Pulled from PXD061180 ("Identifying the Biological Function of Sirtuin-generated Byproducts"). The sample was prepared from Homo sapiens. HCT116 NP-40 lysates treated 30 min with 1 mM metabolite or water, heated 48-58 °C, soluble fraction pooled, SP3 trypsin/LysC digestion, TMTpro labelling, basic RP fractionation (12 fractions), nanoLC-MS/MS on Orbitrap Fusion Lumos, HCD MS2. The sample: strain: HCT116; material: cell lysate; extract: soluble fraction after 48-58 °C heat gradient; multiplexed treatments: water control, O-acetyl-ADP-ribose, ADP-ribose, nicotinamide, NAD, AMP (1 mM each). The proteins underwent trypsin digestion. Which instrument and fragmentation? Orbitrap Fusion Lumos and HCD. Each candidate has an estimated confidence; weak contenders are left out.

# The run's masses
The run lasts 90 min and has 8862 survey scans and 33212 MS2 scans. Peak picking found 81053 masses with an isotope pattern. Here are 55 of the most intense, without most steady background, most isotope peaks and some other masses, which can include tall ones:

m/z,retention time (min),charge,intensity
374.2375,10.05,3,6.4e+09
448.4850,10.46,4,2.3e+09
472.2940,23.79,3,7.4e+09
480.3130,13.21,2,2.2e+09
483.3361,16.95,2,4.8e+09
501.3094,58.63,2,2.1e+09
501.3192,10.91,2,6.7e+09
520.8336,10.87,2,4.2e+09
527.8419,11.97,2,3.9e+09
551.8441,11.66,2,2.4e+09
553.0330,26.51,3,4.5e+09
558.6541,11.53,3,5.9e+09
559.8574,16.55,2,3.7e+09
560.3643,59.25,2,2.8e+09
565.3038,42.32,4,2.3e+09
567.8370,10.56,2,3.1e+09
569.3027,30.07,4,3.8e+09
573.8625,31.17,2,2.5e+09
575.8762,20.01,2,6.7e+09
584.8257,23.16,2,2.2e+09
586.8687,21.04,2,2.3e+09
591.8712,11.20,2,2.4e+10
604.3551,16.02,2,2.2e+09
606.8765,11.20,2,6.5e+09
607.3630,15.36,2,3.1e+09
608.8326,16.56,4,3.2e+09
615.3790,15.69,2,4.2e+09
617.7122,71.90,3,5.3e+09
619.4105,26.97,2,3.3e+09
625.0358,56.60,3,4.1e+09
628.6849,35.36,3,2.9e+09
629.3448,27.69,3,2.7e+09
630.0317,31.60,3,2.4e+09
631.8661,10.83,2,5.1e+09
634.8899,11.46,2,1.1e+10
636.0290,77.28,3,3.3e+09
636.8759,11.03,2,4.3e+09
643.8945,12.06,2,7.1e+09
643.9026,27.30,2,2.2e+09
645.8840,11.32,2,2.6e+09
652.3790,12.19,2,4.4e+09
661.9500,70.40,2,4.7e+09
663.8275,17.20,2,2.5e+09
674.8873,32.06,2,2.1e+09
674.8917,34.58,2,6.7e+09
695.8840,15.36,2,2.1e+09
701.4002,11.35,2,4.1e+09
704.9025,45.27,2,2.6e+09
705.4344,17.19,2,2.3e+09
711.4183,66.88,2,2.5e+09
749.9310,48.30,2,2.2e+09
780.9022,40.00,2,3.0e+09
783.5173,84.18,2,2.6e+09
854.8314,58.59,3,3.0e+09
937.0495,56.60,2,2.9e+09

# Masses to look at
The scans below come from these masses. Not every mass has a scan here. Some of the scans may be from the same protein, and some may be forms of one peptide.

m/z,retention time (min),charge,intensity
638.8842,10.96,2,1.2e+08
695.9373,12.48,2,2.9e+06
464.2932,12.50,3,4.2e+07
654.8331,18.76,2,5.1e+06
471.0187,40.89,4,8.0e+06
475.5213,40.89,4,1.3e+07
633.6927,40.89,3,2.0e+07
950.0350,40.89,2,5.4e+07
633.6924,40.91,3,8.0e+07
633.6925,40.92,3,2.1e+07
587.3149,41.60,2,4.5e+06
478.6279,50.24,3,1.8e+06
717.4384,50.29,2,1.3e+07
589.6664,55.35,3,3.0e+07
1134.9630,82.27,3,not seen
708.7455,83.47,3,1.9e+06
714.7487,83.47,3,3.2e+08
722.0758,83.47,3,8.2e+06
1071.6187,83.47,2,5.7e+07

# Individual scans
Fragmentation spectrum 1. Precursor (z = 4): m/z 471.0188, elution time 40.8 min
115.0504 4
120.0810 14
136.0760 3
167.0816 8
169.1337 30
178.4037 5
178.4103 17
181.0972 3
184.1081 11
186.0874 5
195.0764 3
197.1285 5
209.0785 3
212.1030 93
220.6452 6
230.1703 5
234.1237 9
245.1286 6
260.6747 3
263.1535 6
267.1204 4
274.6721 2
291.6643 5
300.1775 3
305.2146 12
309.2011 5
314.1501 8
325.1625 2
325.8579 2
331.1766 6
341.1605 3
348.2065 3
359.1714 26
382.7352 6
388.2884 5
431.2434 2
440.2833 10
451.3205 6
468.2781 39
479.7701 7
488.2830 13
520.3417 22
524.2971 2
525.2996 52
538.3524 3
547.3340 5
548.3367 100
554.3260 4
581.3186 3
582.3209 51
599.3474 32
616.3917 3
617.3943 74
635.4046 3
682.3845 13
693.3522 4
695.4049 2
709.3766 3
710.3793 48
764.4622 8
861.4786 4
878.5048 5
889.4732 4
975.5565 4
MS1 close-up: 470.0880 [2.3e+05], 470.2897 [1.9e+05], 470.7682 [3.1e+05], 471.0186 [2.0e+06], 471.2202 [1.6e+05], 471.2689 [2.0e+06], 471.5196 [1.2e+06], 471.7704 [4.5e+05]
Ion assignments: -
Best candidate: no peptide assigned

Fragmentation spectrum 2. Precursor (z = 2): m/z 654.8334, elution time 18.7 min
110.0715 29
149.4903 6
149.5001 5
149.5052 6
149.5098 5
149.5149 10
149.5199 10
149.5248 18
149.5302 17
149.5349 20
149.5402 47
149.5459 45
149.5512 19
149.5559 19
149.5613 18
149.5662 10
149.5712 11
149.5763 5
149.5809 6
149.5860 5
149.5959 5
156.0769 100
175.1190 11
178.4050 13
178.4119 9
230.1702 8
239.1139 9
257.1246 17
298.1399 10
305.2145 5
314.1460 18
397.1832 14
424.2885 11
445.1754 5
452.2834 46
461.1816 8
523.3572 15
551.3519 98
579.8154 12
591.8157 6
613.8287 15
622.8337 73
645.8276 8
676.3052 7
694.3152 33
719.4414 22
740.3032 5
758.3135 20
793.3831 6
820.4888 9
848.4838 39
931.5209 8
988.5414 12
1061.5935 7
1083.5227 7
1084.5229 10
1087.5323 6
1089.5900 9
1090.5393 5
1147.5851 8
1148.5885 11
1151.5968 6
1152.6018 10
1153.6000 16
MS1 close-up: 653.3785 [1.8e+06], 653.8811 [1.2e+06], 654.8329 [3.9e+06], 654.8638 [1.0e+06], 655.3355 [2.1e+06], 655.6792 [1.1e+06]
Ion assignments:
156.0769	y1 +H
257.1246	y2 +T
314.1460	y3 +G
461.1816	y4 +M(+15.99)
758.3135	y7 +PAE
452.2834	b1 +(+304.21)-F
551.3519	b2 +V
719.4414	b4 +PA
848.4838	b5 +E
239.1139	y2-H2O
397.1832	y4-CH4SO
694.3152	y7-CH4SO
740.3032	y7-H2O
793.3831	y8-CH4SO
931.5209	b6-CH4SO
988.5414	b7-CH4SO
1089.5900	b8-CH4SO
424.2885	a1
523.3572	a2
820.4888	a5
622.8337	p-CH4SO²⁺
645.8276	p-H2O²⁺
298.1399	int PAE
445.1754	int PAEM(+15.99)
110.0715	H immonium
305.2145	cleaved tag
Best candidate: (+304.21)-FVPAEM(+15.99)GTH
Match confidence: confident

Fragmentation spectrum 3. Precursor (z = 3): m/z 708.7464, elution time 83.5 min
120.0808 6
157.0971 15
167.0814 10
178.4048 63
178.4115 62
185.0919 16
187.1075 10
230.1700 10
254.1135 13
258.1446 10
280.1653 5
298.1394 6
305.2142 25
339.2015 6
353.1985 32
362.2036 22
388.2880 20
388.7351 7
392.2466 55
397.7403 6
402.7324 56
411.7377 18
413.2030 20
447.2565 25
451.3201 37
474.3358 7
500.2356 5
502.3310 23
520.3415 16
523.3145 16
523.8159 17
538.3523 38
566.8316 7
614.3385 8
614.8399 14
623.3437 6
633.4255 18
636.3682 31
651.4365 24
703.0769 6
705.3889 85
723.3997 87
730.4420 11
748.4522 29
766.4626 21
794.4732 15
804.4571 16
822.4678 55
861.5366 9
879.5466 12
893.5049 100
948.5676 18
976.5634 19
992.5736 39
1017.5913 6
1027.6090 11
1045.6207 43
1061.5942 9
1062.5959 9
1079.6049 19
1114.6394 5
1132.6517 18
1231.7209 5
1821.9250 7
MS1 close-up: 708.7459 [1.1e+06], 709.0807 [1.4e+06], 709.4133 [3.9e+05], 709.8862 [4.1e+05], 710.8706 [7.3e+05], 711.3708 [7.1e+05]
Ion assignments: -
Best candidate: no confident match

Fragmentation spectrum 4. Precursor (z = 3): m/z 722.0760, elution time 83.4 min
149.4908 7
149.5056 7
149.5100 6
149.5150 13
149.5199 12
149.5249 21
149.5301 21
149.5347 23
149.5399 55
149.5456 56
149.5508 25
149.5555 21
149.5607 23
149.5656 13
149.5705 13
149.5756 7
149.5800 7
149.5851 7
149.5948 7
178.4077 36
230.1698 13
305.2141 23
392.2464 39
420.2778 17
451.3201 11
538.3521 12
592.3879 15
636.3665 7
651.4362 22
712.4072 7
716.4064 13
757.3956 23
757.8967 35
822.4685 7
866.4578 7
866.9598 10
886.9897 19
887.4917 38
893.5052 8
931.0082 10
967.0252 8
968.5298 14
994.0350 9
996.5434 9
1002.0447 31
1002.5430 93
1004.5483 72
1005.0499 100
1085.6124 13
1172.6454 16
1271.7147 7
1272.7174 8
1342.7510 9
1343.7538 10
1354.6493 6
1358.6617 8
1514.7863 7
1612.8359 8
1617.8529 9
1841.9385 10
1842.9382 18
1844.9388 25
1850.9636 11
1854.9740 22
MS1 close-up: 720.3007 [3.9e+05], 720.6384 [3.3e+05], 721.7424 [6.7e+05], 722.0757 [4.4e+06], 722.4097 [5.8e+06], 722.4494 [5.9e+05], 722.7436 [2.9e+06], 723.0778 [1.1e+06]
Ion assignments:
451.3201	y1 +K(+304.21)
538.3521	y2 +S
651.4362	y3 +L
1085.6124	y7
1172.6454	y8 +S
1271.7147	y9 +V
1342.7510	y10 +A
886.9897	y14²⁺
392.2464	b1 +(+304.21)-S
636.3665	b3 +PF
822.4685	b5 +SV
893.5052	b6 +A
712.4072	y11-H2O²⁺
716.4064	p-NH3³⁺
305.2141	cleaved tag
887.4917	y14²⁺+i
1272.7174	y9+i
1343.7538	y10+i
Best candidate: (+304.21)-SPFSVAVSPSLDLSK(+304.21) and a sodium ion in place of a proton (+21.982 Da), position not fixed by the fragments
Match confidence: probable

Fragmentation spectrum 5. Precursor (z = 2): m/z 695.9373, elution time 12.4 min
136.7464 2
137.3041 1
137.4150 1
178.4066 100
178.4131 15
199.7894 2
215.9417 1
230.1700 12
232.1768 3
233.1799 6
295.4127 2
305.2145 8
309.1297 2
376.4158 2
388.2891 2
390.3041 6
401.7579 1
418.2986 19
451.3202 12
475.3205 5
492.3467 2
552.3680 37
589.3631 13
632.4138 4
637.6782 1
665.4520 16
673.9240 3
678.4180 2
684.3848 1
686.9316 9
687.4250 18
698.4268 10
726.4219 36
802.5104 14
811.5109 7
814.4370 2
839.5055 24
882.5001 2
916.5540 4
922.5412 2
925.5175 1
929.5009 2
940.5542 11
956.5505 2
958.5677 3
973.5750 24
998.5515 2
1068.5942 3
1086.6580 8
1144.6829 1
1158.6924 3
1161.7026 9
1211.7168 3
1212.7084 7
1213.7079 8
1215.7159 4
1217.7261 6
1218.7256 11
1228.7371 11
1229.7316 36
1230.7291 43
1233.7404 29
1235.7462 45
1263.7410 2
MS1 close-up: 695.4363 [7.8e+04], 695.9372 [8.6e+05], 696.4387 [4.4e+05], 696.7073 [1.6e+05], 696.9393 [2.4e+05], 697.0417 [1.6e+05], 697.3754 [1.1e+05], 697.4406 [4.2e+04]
Ion assignments:
451.3202	y1 +K(+304.21)
552.3680	y2 +T
665.4520	y3 +I
802.5104	y4 +H
401.7579	y4²⁺
916.5540	y5 +N
973.5750	y6 +G
418.2986	b1 +(+304.21)-I
475.3205	b2 +G
589.3631	b3 +N
726.4219	b4 +H
839.5055	b5 +I
940.5542	b6 +T
956.5505	y6-NH3
922.5412	b6-H2O
390.3041	a1
698.4268	a4
811.5109	a5
686.9316	p-H2O²⁺
687.4250	p-NH3²⁺
309.1297	int GNH
305.2145	cleaved tag
Best candidate: (+304.21)-IGNHITK(+304.21)
Match confidence: confident

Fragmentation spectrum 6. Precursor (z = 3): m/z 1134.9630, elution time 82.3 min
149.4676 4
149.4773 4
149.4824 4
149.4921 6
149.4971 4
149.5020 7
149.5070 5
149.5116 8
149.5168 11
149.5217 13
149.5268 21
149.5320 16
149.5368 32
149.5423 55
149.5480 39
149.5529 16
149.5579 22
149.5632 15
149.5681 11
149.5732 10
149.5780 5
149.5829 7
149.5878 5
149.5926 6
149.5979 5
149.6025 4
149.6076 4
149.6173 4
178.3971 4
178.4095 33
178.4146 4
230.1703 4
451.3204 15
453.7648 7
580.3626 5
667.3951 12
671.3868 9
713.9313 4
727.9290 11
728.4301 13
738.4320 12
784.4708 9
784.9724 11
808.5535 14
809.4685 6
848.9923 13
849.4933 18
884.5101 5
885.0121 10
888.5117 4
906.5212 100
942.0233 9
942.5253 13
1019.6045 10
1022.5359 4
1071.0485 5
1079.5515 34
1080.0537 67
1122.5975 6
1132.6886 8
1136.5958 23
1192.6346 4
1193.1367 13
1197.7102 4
Ion assignments:
451.3204	y1 +K(+304.21)
580.3626	y2 +E
667.3951	y3 +S
738.4320	y4 +A
809.4685	y5 +A
906.5212	y6 +P
453.7648	y6²⁺
1019.6045	y7 +I
1132.6886	y8 +L
808.5535	b2 +(+304.21)-AK(+304.21)
1197.7102	b5 +PYE
671.3868	b7²⁺ +GS
727.9290	b8²⁺ +I
784.4708	b9²⁺ +L
848.9923	b10²⁺ +E
884.5101	b11²⁺ +A
942.0233	b12²⁺ +D
1079.5515	b14²⁺ +C(+57.02)D
1192.6346	b16²⁺ +IL
888.5117	y6-H2O
1071.0485	b14-NH3²⁺
728.4301	b8²⁺+i
784.9724	b9²⁺+i
849.4933	b10²⁺+i
942.5253	b12²⁺+i
1080.0537	b14²⁺+i
Best candidate: (+304.21)-AK(+304.21)PYEGSILEADC(+57.02)DILIPAASEK(+304.21)
Match confidence: confident

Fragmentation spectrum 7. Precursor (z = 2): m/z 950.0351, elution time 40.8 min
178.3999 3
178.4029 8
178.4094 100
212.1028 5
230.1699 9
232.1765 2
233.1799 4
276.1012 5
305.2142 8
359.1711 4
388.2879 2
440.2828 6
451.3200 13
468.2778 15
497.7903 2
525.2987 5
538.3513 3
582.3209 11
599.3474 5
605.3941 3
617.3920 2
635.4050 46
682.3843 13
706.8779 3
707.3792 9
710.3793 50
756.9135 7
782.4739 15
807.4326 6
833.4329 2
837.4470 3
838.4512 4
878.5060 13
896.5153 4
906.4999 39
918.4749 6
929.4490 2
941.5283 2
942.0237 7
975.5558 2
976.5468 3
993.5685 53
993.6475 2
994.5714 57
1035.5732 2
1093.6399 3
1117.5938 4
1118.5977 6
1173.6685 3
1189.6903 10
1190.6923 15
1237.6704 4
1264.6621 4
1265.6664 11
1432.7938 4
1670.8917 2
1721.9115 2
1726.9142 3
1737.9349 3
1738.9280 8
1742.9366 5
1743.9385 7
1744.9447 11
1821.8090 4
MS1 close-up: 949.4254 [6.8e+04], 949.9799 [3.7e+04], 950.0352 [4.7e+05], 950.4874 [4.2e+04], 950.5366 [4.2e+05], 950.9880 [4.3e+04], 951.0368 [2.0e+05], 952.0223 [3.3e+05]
Ion assignments:
451.3200	y1 +K(+304.21)
538.3513	y2 +S
635.4050	y3 +P
782.4739	y4 +F
896.5153	y5 +N
993.5685	y6 +P
1189.6903	y8 +PV
468.2778	b1 +(+304.21)-Y
525.2987	b2 +G
582.3209	b3 +G
710.3793	b4 +Q
807.4326	b5 +P
906.4999	b6 +V
1117.5938	b8 +PN
1264.6621	b9 +F
617.3920	y3-H2O
878.5060	y5-H2O
975.5558	y6-H2O
976.5468	y6-NH3
440.2828	a1
682.3843	a4
941.5283	p-NH3²⁺
212.1028	int PN
359.1711	int PNF
305.2142	cleaved tag
994.5714	y6+i
1118.5977	b8+i
Best candidate: (+304.21)-YGGQPVPNFPSK(+304.21)
Match confidence: confident

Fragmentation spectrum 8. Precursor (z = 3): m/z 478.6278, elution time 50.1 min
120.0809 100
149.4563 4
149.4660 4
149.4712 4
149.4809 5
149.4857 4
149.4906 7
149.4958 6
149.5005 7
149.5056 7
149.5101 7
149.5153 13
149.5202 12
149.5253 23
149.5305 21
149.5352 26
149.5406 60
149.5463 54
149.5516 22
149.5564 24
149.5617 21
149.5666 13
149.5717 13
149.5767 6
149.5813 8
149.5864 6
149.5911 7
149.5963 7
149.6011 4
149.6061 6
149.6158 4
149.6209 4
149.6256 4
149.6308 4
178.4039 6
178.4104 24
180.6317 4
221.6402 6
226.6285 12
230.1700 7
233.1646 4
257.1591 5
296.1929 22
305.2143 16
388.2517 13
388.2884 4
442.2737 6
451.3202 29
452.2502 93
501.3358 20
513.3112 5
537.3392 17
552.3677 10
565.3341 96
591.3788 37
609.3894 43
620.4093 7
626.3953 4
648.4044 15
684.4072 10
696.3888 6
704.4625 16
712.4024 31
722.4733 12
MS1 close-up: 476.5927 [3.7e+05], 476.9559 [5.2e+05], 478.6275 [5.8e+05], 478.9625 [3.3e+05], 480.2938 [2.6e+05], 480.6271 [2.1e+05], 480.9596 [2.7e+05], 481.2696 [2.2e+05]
Ion assignments:
451.3202	y1 +K(+304.21)
552.3677	y2 +T
609.3894	y3 +G
722.4733	y4 +L
452.2502	b1 +(+304.21)-M(+15.99)
565.3341	b2 +L
712.4024	b3 +F
591.3788	y3-H2O
296.1929	y3-H2O²⁺
704.4625	y4-H2O
501.3358	b2-CH4SO
648.4044	b3-CH4SO
537.3392	a2
684.4072	a3
120.0809	F immonium
305.2143	cleaved tag
Best candidate: (+304.21)-M(+15.99)LFLGTK(+304.21)
Match confidence: confident

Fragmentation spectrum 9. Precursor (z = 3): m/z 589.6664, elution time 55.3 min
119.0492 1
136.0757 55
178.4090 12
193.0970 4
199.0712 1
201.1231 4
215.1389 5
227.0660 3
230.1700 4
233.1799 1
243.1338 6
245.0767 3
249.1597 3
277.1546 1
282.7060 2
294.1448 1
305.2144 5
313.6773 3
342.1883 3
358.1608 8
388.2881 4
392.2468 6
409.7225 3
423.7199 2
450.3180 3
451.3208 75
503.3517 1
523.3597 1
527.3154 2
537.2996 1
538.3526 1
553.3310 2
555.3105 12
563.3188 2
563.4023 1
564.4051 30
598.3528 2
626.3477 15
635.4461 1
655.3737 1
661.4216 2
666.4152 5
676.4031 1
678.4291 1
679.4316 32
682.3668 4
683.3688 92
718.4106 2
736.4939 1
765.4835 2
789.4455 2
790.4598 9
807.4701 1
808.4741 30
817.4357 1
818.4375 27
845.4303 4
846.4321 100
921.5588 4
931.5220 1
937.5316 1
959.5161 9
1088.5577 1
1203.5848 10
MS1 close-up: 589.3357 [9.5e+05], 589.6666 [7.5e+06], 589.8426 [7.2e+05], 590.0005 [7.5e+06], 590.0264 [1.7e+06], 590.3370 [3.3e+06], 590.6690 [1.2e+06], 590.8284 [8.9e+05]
Ion assignments:
451.3208	y1 +K(+304.21)
564.4051	y2 +L
282.7060	y2²⁺
679.4316	y3 +D
808.4741	y4 +E
921.5588	y5 +I
392.2468	b1 +(+304.21)-S
555.3105	b2 +Y
626.3477	b3 +A
683.3688	b4 +G
846.4321	b5 +Y
959.5161	b6 +I
1088.5577	b7 +E
1203.5848	b8 +D
661.4216	y3-H2O
790.4598	y4-H2O
537.2996	b2-H2O
527.3154	a2
598.3528	a3
655.3737	a4
818.4375	a5
931.5220	a6
215.1389	int IE-CO
227.0660	int ED-H2O
243.1338	int IE
245.0767	int ED
249.1597	int YI-CO
277.1546	int YI
358.1608	int IED
136.0757	Y immonium
305.2144	cleaved tag
Best candidate: (+304.21)-SYAGYIEDLK(+304.21)
Match confidence: confident

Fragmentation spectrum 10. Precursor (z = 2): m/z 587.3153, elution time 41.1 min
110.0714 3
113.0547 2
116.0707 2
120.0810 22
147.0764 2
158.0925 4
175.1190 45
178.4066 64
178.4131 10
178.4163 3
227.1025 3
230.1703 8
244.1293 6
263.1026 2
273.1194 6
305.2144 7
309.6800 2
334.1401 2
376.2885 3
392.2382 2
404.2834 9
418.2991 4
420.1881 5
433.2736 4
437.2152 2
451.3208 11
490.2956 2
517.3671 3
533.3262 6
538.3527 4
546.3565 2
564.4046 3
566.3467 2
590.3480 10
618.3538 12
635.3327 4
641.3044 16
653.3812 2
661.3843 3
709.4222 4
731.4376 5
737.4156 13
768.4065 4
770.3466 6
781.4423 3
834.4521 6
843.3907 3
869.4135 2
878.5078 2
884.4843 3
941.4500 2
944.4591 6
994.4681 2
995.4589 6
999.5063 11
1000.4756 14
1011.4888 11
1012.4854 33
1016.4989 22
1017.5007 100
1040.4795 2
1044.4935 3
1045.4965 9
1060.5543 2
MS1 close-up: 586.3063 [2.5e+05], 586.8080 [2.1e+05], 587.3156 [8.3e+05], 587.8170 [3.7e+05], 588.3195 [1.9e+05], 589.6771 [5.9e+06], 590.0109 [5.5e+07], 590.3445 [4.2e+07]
Ion assignments:
175.1190	y1 +R
437.2152	y3 +FD
641.3044	y5 +GF
770.3466	y6 +E
404.2834	b1 +(+304.21)-V
533.3262	b2 +E
590.3480	b3 +G
737.4156	b4 +F
884.4843	b5 +F
999.5063	b6 +D
158.0925	y1-NH3
273.1194	y2-NH3
420.1881	y3-NH3
376.2885	a1
709.4222	a4
334.1401	int EGF
120.0810	F immonium
305.2144	cleaved tag
Best candidate: (+304.21)-VEGFFDR
Match confidence: confident

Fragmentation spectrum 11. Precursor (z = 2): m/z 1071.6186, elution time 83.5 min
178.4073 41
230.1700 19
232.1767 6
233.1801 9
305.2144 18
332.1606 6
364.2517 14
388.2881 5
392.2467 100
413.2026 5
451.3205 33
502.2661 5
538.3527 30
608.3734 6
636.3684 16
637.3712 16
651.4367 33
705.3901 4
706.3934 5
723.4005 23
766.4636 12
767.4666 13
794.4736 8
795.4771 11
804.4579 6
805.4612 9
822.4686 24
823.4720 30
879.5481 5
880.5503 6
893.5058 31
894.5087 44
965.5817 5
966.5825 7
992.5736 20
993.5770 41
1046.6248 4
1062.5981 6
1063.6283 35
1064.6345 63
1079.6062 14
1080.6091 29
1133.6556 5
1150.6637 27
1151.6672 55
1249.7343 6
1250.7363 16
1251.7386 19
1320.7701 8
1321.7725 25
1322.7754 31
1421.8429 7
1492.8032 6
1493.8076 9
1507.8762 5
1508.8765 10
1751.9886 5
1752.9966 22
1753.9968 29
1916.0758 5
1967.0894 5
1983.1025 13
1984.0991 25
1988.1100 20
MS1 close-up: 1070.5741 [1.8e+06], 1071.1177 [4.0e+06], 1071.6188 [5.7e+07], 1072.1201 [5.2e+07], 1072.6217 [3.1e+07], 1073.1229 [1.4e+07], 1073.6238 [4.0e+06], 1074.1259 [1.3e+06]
Against scan 4, the neutral mass is about 21.98 Da lighter. The peaks in common include scan 4's b1, b3, b5, b6, y1, y2 and y3. Shifted by that mass: scan 4's y7 to 1063.6283, y8 to 1150.6637, y9 to 1249.7343, y10 to 1320.7701.
Ion assignments:
451.3205	y1 +K(+304.21)
538.3527	y2 +S
651.4367	y3 +L
766.4636	y4 +D
879.5481	y5 +L
966.5825	y6 +S
1063.6283	y7 +P
1150.6637	y8 +S
1249.7343	y9 +V
1320.7701	y10 +A
392.2467	b1 +(+304.21)-S
636.3684	b3 +PF
723.4005	b4 +S
822.4686	b5 +V
893.5058	b6 +A
992.5736	b7 +V
1079.6062	b8 +S
705.3901	b4-H2O
804.4579	b5-H2O
364.2517	a1
608.3734	a3
794.4736	a5
332.1606	int PFS
413.2026	int PSLD
502.2661	int PFSVA
305.2144	cleaved tag
Best candidate: (+304.21)-SPFSVAVSPSLDLSK(+304.21)
Match confidence: confident

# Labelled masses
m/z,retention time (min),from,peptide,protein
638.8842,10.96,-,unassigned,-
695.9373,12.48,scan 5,(+304.21)-IGNHITK(+304.21),IDE
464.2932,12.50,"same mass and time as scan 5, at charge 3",(+304.21)-IGNHITK(+304.21),IDE
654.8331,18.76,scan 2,(+304.21)-FVPAEM(+15.99)GTH,FLNA
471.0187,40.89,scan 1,unassigned,-
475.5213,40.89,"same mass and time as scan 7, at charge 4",(+304.21)-YGGQPVPNFPSK(+304.21),FLNA
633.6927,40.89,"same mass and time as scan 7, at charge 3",(+304.21)-YGGQPVPNFPSK(+304.21),FLNA
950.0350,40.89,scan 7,(+304.21)-YGGQPVPNFPSK(+304.21),FLNA
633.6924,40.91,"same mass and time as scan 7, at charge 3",(+304.21)-YGGQPVPNFPSK(+304.21),FLNA
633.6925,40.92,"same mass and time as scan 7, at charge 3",(+304.21)-YGGQPVPNFPSK(+304.21),FLNA
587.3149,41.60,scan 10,(+304.21)-VEGFFDR,GLUD1 (or a close relative)
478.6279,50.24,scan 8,(+304.21)-M(+15.99)LFLGTK(+304.21),IDE
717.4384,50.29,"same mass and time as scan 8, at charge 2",(+304.21)-M(+15.99)LFLGTK(+304.21),IDE
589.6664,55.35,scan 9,(+304.21)-SYAGYIEDLK(+304.21),ATP1B3
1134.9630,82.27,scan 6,(+304.21)-AK(+304.21)PYEGSILEADC(+57.02)DILIPAASEK(+304.21),GLUD1
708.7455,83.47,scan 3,unassigned,-
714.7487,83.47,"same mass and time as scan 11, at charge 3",(+304.21)-SPFSVAVSPSLDLSK(+304.21),FLNA
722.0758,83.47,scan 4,"(+304.21)-SPFSVAVSPSLDLSK(+304.21) plus a sodium ion in place of a proton (+21.982 Da), site not determined",FLNA
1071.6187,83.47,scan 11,(+304.21)-SPFSVAVSPSLDLSK(+304.21),FLNA

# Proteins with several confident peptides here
- Scans 2, 4, 7 and 11: 3 peptides of Filamin-A (FLNA, P21333). These scans cover residues 959-973, 1235-1246 and 2202-2210 of its 2647 residues.
- Scans 5 and 8: 2 peptides of Insulin-degrading enzyme (IDE, P14735). These scans cover residues 50-56 and 113-119 of its 1019 residues.
- Scans 6 and 10: 2 peptides of Glutamate dehydrogenase 1, mitochondrial (GLUD1, P00367). These scans cover residues 70-76 and 364-386 of its 558 residues. 1 of the peptides could also come from a close relative.